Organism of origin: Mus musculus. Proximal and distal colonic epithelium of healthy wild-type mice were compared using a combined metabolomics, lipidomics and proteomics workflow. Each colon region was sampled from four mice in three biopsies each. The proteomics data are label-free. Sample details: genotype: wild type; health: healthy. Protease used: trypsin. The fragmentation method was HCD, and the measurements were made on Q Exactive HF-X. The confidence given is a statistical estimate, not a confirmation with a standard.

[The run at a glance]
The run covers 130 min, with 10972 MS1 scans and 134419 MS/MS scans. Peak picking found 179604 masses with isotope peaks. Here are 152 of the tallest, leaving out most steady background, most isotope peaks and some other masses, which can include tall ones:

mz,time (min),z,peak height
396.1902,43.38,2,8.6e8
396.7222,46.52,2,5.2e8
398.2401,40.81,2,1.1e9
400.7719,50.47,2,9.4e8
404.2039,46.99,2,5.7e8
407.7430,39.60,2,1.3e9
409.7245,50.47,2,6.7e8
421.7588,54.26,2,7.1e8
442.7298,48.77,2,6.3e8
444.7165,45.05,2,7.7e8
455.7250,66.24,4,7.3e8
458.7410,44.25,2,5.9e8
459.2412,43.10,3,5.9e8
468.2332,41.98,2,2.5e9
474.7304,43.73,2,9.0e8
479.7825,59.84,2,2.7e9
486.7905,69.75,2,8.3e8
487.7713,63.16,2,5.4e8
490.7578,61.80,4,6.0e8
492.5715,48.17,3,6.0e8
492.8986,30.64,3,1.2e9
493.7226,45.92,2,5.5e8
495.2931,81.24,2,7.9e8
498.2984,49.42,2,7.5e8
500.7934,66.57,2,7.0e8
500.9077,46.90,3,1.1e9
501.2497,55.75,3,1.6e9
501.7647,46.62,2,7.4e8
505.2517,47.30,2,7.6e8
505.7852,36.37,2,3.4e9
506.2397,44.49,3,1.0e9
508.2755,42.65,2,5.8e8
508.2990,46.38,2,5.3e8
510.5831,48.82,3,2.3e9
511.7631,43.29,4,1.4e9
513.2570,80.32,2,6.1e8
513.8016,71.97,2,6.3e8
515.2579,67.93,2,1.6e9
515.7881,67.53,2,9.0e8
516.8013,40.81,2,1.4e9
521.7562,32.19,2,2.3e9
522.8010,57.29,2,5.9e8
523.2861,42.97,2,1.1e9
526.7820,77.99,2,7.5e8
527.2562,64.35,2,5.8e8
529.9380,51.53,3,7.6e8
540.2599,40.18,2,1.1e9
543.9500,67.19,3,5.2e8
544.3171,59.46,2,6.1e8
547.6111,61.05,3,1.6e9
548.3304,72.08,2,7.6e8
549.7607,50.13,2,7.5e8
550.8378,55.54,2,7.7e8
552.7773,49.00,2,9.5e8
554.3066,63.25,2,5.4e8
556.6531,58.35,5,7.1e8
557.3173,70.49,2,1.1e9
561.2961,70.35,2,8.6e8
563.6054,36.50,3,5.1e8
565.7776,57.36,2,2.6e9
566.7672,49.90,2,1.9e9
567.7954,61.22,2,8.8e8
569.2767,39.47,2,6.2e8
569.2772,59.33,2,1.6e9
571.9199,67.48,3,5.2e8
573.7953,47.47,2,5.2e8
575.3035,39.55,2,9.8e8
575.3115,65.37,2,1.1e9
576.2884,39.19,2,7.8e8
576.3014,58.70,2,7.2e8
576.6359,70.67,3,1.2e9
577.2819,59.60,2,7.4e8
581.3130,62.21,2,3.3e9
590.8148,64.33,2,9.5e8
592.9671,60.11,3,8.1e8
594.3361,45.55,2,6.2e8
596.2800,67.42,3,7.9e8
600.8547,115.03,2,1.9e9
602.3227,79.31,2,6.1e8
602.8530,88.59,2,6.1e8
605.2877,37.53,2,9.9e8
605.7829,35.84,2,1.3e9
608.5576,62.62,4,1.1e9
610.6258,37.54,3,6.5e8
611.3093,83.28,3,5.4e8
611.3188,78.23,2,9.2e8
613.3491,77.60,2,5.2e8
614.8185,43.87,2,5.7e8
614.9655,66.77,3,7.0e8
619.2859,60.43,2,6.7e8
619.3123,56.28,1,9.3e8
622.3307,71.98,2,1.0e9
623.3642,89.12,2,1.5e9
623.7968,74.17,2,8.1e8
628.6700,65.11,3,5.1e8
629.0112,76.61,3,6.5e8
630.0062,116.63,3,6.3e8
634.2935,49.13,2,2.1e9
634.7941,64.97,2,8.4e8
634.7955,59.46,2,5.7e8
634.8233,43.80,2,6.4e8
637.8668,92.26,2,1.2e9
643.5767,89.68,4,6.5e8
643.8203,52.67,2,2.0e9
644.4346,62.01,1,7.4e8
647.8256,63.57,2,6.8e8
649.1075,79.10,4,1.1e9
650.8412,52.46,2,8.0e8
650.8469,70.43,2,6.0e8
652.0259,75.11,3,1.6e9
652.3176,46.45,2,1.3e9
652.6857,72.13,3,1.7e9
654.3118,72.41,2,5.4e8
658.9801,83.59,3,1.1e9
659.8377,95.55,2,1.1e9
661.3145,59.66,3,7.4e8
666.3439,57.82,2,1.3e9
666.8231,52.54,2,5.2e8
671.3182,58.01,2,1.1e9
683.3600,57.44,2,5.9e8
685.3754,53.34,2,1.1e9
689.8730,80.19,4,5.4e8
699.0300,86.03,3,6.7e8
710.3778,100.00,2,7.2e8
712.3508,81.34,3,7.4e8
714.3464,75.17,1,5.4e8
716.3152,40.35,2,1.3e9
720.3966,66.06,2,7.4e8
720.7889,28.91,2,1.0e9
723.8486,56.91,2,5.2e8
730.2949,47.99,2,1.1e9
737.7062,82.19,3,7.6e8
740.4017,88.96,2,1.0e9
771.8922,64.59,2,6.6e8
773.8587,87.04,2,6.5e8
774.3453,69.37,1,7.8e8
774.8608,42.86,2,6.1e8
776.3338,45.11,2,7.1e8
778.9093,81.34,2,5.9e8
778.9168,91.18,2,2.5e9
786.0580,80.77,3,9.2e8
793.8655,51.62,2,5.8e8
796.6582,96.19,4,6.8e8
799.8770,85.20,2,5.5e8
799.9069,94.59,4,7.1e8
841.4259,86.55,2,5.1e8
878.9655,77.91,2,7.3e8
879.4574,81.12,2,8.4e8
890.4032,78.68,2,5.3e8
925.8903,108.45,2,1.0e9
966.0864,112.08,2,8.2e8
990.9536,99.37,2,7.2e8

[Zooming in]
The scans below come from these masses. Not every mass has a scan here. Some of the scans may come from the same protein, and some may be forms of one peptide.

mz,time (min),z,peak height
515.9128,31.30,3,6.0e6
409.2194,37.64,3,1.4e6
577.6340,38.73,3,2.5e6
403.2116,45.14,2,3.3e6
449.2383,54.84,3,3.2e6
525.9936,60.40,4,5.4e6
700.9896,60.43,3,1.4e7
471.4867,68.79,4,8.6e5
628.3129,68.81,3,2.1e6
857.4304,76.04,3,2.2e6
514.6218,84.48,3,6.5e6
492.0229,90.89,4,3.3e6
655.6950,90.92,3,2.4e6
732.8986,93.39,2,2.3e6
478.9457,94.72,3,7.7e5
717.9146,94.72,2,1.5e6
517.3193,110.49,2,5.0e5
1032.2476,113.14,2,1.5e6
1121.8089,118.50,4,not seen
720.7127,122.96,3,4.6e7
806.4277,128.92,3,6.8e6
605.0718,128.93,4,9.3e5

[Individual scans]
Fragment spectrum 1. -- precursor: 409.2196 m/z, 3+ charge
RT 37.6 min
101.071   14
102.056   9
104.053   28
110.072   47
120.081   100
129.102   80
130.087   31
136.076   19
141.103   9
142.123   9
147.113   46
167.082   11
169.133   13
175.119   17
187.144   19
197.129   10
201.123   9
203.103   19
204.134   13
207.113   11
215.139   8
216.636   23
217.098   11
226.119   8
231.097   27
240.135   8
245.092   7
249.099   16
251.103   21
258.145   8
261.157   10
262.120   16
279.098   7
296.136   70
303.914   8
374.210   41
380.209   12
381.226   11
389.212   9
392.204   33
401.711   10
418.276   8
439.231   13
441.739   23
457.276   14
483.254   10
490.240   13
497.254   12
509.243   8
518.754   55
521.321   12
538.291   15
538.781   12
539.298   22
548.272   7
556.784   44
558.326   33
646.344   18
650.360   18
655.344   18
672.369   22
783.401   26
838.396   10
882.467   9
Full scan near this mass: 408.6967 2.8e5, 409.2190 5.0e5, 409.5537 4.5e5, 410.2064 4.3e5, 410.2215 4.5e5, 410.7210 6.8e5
Match: LTEVHEELQK
Estimated probability: 99%
Source protein: Protein Hook homolog 1 (Hook1, Q8BIL5)
Assignments:
immonium Q	101.07
immonium E	102.06
immonium H	110.07
y1-H2O	129.10
y1-NH3	130.09
y1	147.11
a2	187.14
b2-H2O	197.13
b2	215.14
y2-NH3	258.15
y6++	392.20
y7++	441.74
y8-H2O++	497.25
y9-NH3++	548.27
y9++	556.78
y5	646.34
y6	783.40
b7	838.40
y7	882.47

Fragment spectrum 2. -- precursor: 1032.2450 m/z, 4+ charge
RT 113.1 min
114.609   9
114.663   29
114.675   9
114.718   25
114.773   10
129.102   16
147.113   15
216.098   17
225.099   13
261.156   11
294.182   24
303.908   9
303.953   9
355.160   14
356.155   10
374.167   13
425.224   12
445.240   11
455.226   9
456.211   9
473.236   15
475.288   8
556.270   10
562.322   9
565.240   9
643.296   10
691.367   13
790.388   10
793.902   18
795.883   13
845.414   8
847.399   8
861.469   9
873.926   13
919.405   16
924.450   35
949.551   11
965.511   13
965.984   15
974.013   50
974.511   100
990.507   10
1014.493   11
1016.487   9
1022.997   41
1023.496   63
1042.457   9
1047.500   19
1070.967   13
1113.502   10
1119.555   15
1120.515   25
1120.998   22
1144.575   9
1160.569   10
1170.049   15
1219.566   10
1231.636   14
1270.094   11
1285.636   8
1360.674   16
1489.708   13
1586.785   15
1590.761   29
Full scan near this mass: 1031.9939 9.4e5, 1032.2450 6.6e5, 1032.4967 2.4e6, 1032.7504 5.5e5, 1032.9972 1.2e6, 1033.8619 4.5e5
Match: SHPQDPIDTKDFEQEC(+57.02)GVGVVVTPEQIEEAVESTINK picked at isotope +1
Estimated probability: 90%
Source protein: Glutamine--tRNA ligase (Qars1, Q8BML9)
Assignments:
y1-H2O	129.10
y1	147.11
b2	225.10
y2	261.16
int(PEQ)	355.16
int(TPEQ)	456.21
y4	475.29
y5	562.32
b5	565.24
y6	691.37
y14++	793.90
y8	861.47
y9	990.51
b18++	1042.46
b19++	1070.97
b10	1119.56
b20++	1120.52
b21++	1170.05
b22++	1219.57
b23++	1270.09
y14	1586.79

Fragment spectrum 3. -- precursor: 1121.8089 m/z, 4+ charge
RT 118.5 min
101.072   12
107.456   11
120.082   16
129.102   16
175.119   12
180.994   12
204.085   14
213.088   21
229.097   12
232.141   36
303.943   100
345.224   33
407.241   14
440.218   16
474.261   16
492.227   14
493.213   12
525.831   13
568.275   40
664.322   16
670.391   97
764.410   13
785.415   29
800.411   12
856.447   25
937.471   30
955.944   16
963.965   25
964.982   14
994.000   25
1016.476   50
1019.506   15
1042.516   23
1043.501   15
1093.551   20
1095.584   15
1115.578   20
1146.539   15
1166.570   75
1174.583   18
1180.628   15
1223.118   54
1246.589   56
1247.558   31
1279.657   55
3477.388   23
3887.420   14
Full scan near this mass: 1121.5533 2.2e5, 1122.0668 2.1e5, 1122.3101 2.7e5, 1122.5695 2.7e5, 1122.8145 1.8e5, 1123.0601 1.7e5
Match: VLHGITSYYHEFLGQQISEELIPDLNQITEC(+57.02)ADPVELGR
Estimated probability: 90%
Source protein: Protein Hook homolog 1 (Hook1, Q8BIL5)
Assignments:
immonium Q	101.07
immonium F	120.08
y1	175.12
int(PD)	213.09
y2	232.14
y3	345.22
b4	407.24
int(PDLN)	440.22
y4	474.26
int(PDLNQ)	568.28
y6	670.39
y7	785.42
b14-H2O++	800.41
y8	856.45
b16++	937.47
y17++	963.97
b17++	994.00
y9	1016.48
b27+++	1042.52
b19-NH3++	1093.55
b20++	1166.57
b21++	1223.12
y11	1246.59
b22++	1279.66

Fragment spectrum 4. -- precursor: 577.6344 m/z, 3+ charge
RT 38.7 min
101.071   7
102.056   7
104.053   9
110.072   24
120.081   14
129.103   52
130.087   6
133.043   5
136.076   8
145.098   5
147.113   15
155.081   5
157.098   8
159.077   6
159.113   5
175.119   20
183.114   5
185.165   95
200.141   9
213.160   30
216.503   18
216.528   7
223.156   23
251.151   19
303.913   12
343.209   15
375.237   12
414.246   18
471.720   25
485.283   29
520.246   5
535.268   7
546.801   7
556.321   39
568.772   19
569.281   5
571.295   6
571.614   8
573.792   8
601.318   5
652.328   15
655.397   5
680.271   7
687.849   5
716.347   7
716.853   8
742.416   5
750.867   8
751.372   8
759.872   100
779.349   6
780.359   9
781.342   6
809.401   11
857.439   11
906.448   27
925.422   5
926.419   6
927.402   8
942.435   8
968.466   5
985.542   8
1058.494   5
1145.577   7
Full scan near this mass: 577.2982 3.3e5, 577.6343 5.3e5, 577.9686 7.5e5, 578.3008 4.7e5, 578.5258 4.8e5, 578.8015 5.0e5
Match: LVSGASAC(+57.02)KDSVAAAPAR
Estimated probability: 99%
Source protein: Protein Hook homolog 1 (Hook1, Q8BIL5)
Assignments:
immonium C(cam)	133.04
int(AS)	159.08
y1	175.12
a2	185.17
b2	213.16
y3	343.21
y4	414.25
y5	485.28
y6	556.32
y13++	652.33
y7	655.40
y14++	687.85
y15++	716.35
y15++ isotope	716.85
y8	742.42
y16-H2O++	750.87
y16-H2O++ isotope	751.37
y16++	759.87
y17++	809.40
y9	857.44
y10	985.54
b11-H2O	1058.49
y11	1145.58

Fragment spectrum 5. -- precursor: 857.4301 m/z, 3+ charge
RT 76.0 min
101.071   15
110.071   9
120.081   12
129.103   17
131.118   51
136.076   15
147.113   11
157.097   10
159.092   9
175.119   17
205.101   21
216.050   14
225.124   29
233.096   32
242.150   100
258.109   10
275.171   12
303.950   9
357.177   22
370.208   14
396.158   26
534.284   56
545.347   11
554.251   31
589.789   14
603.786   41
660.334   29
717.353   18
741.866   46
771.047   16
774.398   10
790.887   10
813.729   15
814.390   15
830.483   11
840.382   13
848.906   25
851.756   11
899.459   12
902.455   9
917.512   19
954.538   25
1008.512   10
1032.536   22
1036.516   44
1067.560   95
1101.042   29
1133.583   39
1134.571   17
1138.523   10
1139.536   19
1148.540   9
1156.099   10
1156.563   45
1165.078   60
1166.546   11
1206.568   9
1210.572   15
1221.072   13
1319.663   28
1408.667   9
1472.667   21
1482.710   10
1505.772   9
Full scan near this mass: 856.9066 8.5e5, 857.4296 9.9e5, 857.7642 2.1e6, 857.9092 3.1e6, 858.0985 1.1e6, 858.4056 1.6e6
Match: LQQEGTENERIEQLQEQLEQK
Estimated probability: 90%
Source protein: Protein Hook homolog 1 (Hook1, Q8BIL5)
Assignments:
immonium Q	101.07
y1-H2O	129.10
y1	147.11
b2-NH3	225.12
b2	242.15
y2	275.17
b3	370.21
y6	774.40
parent-NH3+++	851.76
y7	902.46
y17++	1036.52
y18++	1101.04
b19-H2O++	1139.54
b19++	1148.54
y19-NH3++	1156.56
y19++	1165.08

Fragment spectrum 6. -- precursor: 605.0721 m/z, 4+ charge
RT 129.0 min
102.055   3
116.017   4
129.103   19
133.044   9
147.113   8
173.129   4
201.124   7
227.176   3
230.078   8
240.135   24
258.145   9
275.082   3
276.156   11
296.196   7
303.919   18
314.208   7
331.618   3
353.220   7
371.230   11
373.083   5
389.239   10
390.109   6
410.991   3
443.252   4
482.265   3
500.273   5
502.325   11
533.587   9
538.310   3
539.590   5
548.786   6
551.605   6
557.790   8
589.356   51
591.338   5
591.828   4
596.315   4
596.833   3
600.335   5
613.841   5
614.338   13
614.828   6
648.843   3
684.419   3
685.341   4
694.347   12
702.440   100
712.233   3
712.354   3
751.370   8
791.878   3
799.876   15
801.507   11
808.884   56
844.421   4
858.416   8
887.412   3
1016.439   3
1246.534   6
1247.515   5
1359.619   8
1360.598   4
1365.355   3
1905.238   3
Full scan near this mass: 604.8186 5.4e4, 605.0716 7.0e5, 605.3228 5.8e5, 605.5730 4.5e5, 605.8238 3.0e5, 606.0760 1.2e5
Match: EKIETELRDIC(+57.02)NDVLSLLEK
Estimated probability: 99%
Source protein: 14-3-3 protein zeta/delta (Ywhaz, P63101)
Assignments:
a1	102.06
y1-H2O	129.10
immonium C(cam)	133.04
y1	147.11
int(LS-CO)	173.13
int(LS)	201.12
int(LL)	227.18
int(ND)	230.08
b2-H2O	240.14
b2	258.15
int(C(+57.02)N)	275.08
y2	276.16
int(LSL-H2O)	296.20
int(LSL)	314.21
b3-H2O	353.22
b3	371.23
y3	389.24
int(C(+57.02)ND)	390.11
int(SLLE)	443.25
b4-H2O	482.27
b4	500.27
y4	502.33
b13+++	539.59
b9-H2O++	548.79
b9++	557.79
y5	589.36
b10++	614.34
b11-H2O++	685.34
b11++	694.35
y6	702.44
b6-H2O	712.35
b12++	751.37
b13-H2O++	799.88
y7	801.51
b13++	808.88
b14++	858.42

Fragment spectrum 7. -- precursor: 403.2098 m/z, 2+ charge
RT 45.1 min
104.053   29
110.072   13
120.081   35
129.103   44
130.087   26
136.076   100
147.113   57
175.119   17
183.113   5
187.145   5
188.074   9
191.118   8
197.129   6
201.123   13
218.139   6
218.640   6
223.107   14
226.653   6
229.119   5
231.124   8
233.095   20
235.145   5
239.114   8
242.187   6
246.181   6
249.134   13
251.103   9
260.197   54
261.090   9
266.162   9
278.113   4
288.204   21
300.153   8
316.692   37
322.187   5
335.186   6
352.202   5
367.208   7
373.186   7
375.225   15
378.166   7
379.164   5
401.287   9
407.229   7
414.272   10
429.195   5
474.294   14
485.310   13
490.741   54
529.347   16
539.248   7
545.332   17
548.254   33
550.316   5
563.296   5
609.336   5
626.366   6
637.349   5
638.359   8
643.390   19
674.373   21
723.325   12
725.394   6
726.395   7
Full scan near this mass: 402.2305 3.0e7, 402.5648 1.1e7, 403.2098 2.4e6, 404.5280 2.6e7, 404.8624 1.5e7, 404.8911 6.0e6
Match: MEADLVK
Estimated probability: 98%
Source protein: Glutamine--tRNA ligase (Qars1, Q8BML9)
Assignments:
immonium M	104.05
y1-H2O	129.10
y1-NH3	130.09
y1	147.11
a2	233.10
y2	246.18
b2	261.09
int(ADL)	300.15
y4	474.29
y5	545.33
y6	674.37

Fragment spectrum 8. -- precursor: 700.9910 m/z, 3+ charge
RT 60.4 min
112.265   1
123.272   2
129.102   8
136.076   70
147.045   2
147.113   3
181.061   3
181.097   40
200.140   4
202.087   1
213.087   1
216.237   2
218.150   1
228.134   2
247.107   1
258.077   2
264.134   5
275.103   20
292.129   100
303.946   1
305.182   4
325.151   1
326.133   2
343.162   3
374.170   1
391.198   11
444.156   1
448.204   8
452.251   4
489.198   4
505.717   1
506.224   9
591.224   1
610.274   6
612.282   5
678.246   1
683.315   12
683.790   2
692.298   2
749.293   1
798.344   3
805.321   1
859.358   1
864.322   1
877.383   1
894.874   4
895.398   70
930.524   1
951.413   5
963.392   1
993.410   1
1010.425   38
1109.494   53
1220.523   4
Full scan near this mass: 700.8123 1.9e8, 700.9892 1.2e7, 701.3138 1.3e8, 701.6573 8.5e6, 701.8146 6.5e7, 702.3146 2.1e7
Match: AKLAEQAERYDDMAAC(+57.02)MK
Estimated probability: 60%
Source protein: 14-3-3 protein zeta/delta (Ywhaz, P63101), if the peptide is right
Assignments:
y1-H2O	129.10
immonium Y	136.08
y1	147.11
b2	200.14
y14++	859.36
y15++	894.87
y16++	951.41
Probable co-eluting peptide: YQVDPDAC(+57.02)FSAK [z=2] - y2 218.15, b2 292.13, y3 305.18, b3 391.20, y4 452.25, b4 506.22, y5 612.28, y6 683.32, y7 798.34, y8 895.40, y9 1010.43, y10 1109.49

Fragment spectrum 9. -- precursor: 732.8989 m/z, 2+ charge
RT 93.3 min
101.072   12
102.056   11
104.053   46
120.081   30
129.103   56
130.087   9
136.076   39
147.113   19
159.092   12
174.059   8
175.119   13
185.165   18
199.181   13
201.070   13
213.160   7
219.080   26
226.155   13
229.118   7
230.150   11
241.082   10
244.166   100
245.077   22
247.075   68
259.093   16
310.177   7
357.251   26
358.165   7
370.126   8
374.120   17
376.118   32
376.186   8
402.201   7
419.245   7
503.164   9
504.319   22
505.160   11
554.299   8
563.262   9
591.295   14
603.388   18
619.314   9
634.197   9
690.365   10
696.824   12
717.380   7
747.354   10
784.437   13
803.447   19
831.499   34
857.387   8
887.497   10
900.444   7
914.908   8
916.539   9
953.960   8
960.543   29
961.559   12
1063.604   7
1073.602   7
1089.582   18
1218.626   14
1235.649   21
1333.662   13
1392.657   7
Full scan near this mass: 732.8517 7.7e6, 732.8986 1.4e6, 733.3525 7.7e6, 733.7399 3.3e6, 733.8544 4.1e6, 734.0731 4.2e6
Match: TKGDFILVGDLMR
Estimated probability: 99%
Source protein: DNA damage-binding protein 1 (Ddb1, Q3U1J4)
Assignments:
immonium M	104.05
immonium F	120.08
y1	175.12
b2	230.15
b4	402.20
y3	419.25
y5	591.30
y6	690.37
y7	803.45
y8	916.54
y9	1063.60
y11-NH3	1218.63
y11	1235.65

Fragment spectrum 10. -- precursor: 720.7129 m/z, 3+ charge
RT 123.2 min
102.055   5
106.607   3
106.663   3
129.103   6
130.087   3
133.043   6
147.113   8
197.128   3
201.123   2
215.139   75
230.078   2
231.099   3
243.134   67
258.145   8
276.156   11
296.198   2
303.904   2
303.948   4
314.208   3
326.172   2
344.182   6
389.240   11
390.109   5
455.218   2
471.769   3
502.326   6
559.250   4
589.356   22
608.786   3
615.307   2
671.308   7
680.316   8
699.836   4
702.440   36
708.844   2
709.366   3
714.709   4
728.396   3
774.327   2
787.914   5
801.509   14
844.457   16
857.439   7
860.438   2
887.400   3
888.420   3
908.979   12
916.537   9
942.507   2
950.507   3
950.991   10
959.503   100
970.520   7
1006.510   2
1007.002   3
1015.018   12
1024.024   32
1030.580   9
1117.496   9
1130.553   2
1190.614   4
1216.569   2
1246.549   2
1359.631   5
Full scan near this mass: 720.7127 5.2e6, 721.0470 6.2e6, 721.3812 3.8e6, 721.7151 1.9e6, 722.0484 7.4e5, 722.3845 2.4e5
Against scan 6, the neutral mass is about 257.14 Da lighter. The peaks in common include scan 6's y1, y2, y3, y4, y5, y6 and y7. Shifted by that mass, divided by the ion's charge: that scan's b4 to 243.13 (b2 here), b13++ to 680.32 (b11++ here).
Match: IETELRDIC(+57.02)NDVLSLLEK
Estimated probability: 99%
Source protein: 14-3-3 protein zeta/delta (Ywhaz, P63101)
Assignments:
immonium E	102.06
y1-H2O	129.10
y1-NH3	130.09
immonium C(cam)	133.04
y1	147.11
int(LS)	201.12
a2	215.14
int(ND)	230.08
int(ET)	231.10
b2	243.13
y2-H2O	258.15
y2	276.16
int(LSL-H2O)	296.20
int(LSL)	314.21
b3-H2O	326.17
b3	344.18
y3	389.24
int(C(+57.02)ND)	390.11
b4-H2O	455.22
y4	502.33
y5	589.36
b11-H2O++	671.31
b11++	680.32
y6	702.44
parent-H2O+++	714.71
y13++	787.91
y7	801.51
y14++	844.46
b7	857.44
y15++	908.98
y8	916.54
y16-NH3++	950.99
y16++	959.50
b8	970.52
y17-H2O++	1015.02
y17++	1024.02
y9	1030.58
b9	1130.55
y10	1190.61
b11	1359.63

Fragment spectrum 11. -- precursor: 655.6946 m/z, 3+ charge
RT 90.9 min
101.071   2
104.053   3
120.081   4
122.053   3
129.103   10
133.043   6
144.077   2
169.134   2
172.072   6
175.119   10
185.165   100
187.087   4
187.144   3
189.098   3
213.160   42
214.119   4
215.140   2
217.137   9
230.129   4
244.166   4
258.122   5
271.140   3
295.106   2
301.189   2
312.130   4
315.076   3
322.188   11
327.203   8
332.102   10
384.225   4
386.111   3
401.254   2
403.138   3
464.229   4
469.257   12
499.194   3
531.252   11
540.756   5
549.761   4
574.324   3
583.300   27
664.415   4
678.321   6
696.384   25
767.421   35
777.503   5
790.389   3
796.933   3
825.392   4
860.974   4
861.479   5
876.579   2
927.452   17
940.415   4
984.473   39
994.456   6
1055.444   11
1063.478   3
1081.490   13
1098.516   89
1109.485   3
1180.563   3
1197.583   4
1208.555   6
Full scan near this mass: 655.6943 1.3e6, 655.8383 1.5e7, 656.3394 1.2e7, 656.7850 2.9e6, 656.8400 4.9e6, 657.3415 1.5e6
Match: MIKNEVDMQVLHLLGPK
Estimated probability: 90%
Source protein: Glutamine--tRNA ligase (Qars1, Q8BML9)
Assignments:
immonium Q	101.07
immonium M	104.05
y1-H2O	129.10
a2	217.14
y2	244.17
y3	301.19
b4-H2O	469.26
y15+++	574.32
y6	664.42
y7	777.50
y14++	796.93
y15++	860.97
y15++ isotope	861.48
y8	876.58
Probable co-eluting peptide: LVNGC(+57.02)ALNFFR [z=2] - y1 175.12, b2 213.16, y2 322.19, b3 327.20, b4 384.23, y4 583.30, y5 696.38, y6 767.42, y7 927.45, y8 984.47, y9 1098.52, y10 1197.58

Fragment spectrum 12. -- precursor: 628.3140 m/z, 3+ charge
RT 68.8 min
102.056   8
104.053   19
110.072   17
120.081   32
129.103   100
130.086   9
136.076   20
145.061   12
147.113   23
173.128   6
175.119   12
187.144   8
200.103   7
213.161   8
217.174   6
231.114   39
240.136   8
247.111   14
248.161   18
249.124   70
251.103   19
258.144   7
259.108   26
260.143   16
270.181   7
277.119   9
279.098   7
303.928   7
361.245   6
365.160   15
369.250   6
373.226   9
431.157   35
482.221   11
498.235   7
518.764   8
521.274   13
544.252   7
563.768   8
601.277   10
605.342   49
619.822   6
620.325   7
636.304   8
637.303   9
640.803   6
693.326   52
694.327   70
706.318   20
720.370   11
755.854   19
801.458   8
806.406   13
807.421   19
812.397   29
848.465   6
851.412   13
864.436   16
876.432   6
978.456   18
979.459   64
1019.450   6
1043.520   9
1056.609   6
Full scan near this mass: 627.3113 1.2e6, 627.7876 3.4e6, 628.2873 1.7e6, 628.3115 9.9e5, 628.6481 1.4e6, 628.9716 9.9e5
Match: MKLVMEDGKMDPVAYR
Estimated probability: 99%
Source protein: Glutamine--tRNA ligase (Qars1, Q8BML9)
Assignments:
immonium E	102.06
immonium M	104.05
immonium Y	136.08
y1	175.12
b2	260.14
b3	373.23
y9++	518.76
y5	605.34
y11++	640.80
y12++	706.32
y6	720.37
y13++	755.85
y14++	812.40
y7	851.41
y15++	876.43

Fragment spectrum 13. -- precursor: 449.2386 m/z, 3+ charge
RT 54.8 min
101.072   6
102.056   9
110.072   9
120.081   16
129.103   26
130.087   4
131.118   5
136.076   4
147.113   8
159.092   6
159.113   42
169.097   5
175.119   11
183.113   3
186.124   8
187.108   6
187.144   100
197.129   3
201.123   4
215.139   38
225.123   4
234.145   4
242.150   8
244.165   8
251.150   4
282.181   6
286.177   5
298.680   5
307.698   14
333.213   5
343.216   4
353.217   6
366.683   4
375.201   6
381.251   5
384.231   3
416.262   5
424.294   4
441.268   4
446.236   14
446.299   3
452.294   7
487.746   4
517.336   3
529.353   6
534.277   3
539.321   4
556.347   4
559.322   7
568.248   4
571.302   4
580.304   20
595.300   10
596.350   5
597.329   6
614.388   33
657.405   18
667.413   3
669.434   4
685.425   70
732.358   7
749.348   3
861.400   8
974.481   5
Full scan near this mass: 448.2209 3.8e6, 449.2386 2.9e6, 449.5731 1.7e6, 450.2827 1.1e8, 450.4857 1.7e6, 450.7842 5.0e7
Match: SVGKIEHSFWR
Estimated probability: 99%
Source protein: DNA damage-binding protein 1 (Ddb1, Q3U1J4)
Assignments:
immonium E	102.06
immonium H	110.07
immonium F	120.08
immonium W	159.09
a2	159.11
b2-H2O	169.10
y1	175.12
b2	187.11
y5++	366.68
y7++	487.75
y9-H2O++	571.30
y9++	580.30
y4	595.30
b6-NH3	597.33
y5	732.36
y6	861.40
y7	974.48

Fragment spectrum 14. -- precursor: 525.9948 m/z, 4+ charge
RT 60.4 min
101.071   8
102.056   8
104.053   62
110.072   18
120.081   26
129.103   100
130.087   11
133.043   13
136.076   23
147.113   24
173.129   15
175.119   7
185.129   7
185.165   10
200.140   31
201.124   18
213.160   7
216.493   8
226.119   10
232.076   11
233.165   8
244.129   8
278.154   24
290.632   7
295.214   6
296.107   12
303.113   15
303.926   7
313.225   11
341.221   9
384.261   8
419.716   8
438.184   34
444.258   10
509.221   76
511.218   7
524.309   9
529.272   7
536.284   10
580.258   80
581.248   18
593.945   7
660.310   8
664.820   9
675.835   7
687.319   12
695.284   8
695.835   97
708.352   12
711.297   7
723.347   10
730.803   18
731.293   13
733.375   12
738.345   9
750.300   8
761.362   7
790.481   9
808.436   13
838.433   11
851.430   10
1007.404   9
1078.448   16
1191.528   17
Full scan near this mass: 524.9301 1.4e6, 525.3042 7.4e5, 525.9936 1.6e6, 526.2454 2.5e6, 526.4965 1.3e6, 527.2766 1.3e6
Match: AKLAEQAERYDDMAAC(+57.02)MK
Estimated probability: 99%
Source protein: 14-3-3 protein zeta/delta (Ywhaz, P63101)
Assignments:
immonium Q	101.07
immonium E	102.06
immonium M	104.05
y1-H2O	129.10
y1-NH3	130.09
immonium C(cam)	133.04
immonium Y	136.08
y1	147.11
int(LA)	185.13
b2	200.14
int(AC(+57.02))	232.08
y2	278.15
y5++	290.63
b3-H2O	295.21
int(AAC(+57.02))	303.11
b3	313.23
b4	384.26
y3	438.18
y4	509.22
y5	580.26
b12-NH3++	687.32
y11++	695.28
b12++	695.84
y6	711.30
y12++	730.80
b13++	761.36

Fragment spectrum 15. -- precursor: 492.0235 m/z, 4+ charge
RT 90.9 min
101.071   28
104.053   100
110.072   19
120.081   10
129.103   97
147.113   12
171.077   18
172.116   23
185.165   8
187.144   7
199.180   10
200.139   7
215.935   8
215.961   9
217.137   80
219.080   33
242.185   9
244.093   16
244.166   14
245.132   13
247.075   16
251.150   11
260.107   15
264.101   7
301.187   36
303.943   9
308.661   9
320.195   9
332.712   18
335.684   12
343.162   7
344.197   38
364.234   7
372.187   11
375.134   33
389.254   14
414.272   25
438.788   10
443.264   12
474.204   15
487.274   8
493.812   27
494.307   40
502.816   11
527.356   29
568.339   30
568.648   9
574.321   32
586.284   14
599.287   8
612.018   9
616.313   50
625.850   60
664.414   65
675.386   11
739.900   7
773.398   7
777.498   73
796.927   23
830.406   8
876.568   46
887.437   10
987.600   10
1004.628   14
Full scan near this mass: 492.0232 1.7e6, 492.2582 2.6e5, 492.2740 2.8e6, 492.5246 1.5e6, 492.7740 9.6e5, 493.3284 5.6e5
Same neutral mass as scan 11, in a different charge state and at about the same time. Shared peaks include scan 11's y2, y3, y6, y7, y8, y14++ and y15+++.
Match: MIKNEVDMQVLHLLGPK
Estimated probability: 99%
Source protein: Glutamine--tRNA ligase (Qars1, Q8BML9)
Assignments:
immonium Q	101.07
immonium M	104.05
immonium H	110.07
y1-H2O	129.10
y1	147.11
a2	217.14
int(DM-CO)	219.08
int(IK)	242.19
int(NE)	244.09
y2	244.17
b2	245.13
int(DM)	247.08
int(LH)	251.15
int(MQ)	260.11
y3	301.19
b5++	308.66
y6++	332.71
int(NEV)	343.16
int(LHL)	364.23
int(KNE)	372.19
int(DMQ)	375.13
y7++	389.25
y4	414.27
y8++	438.79
int(VDMQ)	474.20
b4	487.27
y9-NH3++	494.31
y9++	502.82
y5	527.36
y10++	568.34
y15+++	574.32
b10-NH3++	586.28
b5-NH3	599.29
y16+++	612.02
b5	616.31
y11++	625.85
y6	664.41
y12++	675.39
y13++	739.90
y7	777.50
y14++	796.93
b7	830.41
y8	876.57
y9-NH3	987.60
y9	1004.63

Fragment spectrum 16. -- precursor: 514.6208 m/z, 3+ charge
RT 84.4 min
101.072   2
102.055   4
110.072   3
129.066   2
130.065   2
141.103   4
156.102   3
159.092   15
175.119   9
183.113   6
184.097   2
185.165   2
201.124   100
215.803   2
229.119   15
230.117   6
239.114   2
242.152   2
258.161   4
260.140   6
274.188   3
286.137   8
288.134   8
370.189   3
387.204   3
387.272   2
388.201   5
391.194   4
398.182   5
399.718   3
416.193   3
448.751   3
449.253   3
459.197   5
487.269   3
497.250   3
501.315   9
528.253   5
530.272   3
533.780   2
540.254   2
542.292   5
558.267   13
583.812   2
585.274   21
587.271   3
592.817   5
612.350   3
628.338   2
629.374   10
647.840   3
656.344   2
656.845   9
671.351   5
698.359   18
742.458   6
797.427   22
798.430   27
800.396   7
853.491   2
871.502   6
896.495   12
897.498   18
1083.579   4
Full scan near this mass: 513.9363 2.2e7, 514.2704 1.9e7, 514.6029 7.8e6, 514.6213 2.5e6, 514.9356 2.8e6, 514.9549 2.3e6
Match: HTGYVIELQNIVR
Estimated probability: 99%
Source protein: Glutamine--tRNA ligase (Qars1, Q8BML9)
Assignments:
immonium Q	101.07
immonium E	102.06
immonium H	110.07
y1	175.12
b2	239.11
y2	274.19
y3	387.27
b4	459.20
y4	501.32
a5	530.27
b5-H2O	540.25
b5	558.27
y5-NH3	612.35
y5	629.37
b6	671.35
y6	742.46
b7	800.40
y7-H2O	853.49
y7	871.50
Probable co-eluting peptide: DLGATWVVLGHSER [z=3] - b2 229.12, b3 286.14, y3 391.19, y4 528.25, y5 585.27, y6 698.36, y7 797.43, y8 896.50

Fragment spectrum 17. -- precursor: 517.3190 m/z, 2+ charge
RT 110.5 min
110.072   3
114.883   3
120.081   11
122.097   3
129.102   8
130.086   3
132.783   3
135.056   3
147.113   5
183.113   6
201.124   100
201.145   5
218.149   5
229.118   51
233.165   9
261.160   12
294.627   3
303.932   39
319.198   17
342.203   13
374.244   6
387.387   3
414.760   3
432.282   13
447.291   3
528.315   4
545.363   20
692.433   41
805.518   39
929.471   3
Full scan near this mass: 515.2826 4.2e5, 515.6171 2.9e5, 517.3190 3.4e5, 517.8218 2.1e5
Match: DLLFILTAK
Estimated probability: 99%
Source protein: DNA damage-binding protein 1 (Ddb1, Q3U1J4)
Assignments:
immonium F	120.08
y1-H2O	129.10
y1-NH3	130.09
y1	147.11
a2	201.12
y2	218.15
b2	229.12
int(LF-CO)	233.17
int(LF)	261.16
y3	319.20
b3	342.20
int(LLF)	374.24
y4	432.28
y5	545.36
y6	692.43
y7	805.52

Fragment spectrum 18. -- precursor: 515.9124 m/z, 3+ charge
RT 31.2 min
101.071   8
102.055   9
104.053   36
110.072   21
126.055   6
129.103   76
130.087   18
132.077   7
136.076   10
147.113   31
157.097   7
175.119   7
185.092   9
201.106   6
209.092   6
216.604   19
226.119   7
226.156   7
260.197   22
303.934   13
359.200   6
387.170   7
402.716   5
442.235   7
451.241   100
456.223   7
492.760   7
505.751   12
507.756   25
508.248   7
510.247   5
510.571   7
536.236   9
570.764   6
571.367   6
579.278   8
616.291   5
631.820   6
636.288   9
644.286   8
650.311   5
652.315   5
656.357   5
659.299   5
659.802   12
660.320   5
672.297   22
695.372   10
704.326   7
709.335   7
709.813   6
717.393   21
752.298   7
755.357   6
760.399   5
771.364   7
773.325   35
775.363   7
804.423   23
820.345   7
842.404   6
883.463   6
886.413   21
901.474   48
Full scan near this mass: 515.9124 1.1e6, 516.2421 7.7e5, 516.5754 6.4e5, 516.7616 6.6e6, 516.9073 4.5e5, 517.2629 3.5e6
Match: DKYEPAAVSEHGDK
Estimated probability: 90%
Source protein: Sodium/potassium-transporting ATPase subunit alpha-1 (Atp1a1, Q8VDN2)
Assignments:
immonium E	102.06
immonium H	110.07
y1-H2O	129.10
y1-NH3	130.09
immonium Y	136.08
y1	147.11
b2-H2O	226.12
y4	456.22
y10++	505.75
b4	536.24
y6	672.30
b6	704.33
y7	771.36
b7	775.36
y8	842.40
Probable co-eluting peptide: MPSGRDELK [z=2] - y2 260.20, b6 644.29, y6 717.39, b7 773.33, y7 804.42, b8 886.41, y8 901.47

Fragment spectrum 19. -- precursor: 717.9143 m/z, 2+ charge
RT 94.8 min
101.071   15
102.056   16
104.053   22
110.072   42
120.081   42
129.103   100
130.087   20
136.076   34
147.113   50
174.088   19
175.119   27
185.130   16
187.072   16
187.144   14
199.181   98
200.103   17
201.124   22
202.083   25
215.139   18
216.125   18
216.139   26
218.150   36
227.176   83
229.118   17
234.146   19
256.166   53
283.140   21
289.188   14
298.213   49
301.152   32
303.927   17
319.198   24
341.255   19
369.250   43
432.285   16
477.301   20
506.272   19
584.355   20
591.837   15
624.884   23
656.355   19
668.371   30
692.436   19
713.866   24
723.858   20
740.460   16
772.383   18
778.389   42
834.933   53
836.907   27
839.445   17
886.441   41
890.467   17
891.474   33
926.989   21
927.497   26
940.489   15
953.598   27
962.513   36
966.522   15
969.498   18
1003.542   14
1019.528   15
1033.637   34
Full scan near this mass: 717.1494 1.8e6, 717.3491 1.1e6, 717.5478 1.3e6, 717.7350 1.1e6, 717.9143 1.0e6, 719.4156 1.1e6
Compared with scan 17, the neutral mass is about 401.19 Da heavier. Shared peaks include scan 17's y1, y2, y3, y4 and y6.
Match: GESKDLLFILTAK
Estimated probability: 99%
Source protein: DNA damage-binding protein 1 (Ddb1, Q3U1J4)
Assignments:
immonium E	102.06
immonium F	120.08
y1-H2O	129.10
y1-NH3	130.09
y1	147.11
b2	187.07
y2-NH3	201.12
y2	218.15
y3	319.20
y4	432.29
y11++	624.88
y6	692.44
b8	890.47
b9	1003.54
y9	1033.64

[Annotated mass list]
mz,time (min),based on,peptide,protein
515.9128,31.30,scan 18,DKYEPAAVSEHGDK,Atp1a1
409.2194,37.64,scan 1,LTEVHEELQK,Hook1
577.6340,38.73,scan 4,LVSGASAC(+57.02)KDSVAAAPAR,Hook1
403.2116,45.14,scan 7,MEADLVK,Qars1
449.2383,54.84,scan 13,SVGKIEHSFWR,Ddb1
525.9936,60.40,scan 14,AKLAEQAERYDDMAAC(+57.02)MK,Ywhaz
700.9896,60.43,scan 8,AKLAEQAERYDDMAAC(+57.02)MK (uncertain),"Ywhaz, if the peptide is right"
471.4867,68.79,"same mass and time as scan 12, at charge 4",MKLVMEDGKMDPVAYR,Qars1
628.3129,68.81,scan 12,MKLVMEDGKMDPVAYR,Qars1
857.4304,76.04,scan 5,LQQEGTENERIEQLQEQLEQK,Hook1
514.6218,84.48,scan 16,HTGYVIELQNIVR,Qars1
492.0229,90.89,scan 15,MIKNEVDMQVLHLLGPK,Qars1
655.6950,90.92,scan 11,MIKNEVDMQVLHLLGPK,Qars1
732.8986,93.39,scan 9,TKGDFILVGDLMR,Ddb1
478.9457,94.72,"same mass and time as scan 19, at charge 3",GESKDLLFILTAK,Ddb1
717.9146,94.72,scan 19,GESKDLLFILTAK,Ddb1
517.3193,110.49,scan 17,DLLFILTAK,Ddb1
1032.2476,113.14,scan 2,SHPQDPIDTKDFEQEC(+57.02)GVGVVVTPEQIEEAVESTINK picked at isotope +1,Qars1
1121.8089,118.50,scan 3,VLHGITSYYHEFLGQQISEELIPDLNQITEC(+57.02)ADPVELGR,Hook1
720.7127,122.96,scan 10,IETELRDIC(+57.02)NDVLSLLEK,Ywhaz
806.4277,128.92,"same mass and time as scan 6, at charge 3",EKIETELRDIC(+57.02)NDVLSLLEK,Ywhaz
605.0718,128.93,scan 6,EKIETELRDIC(+57.02)NDVLSLLEK,Ywhaz

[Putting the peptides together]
- Scans 1, 3, 4 and 5: 4 peptides of Protein Hook homolog 1 (Hook1, Q8BIL5). These scans cover residues 81-119, 479-499, 557-566 and 685-702 of its 728 residues.
- Scans 2, 7, 11, 12, 15 and 16: 5 peptides of Glutamine--tRNA ligase (Qars1, Q8BML9). These scans cover residues 96-132, 164-187, 404-419 and 640-652 of its 775 residues.
- Scans 6, 10 and 14: 3 peptides of 14-3-3 protein zeta/delta (Ywhaz, P63101). These scans cover residues 10-27 and 84-103 of its 245 residues. Scan 8 may belong here too.
- Scans 9, 13, 17 and 19: 4 peptides of DNA damage-binding protein 1 (Ddb1, Q3U1J4). These scans cover residues 71-83, 916-928 and 1064-1074 of its 1140 residues.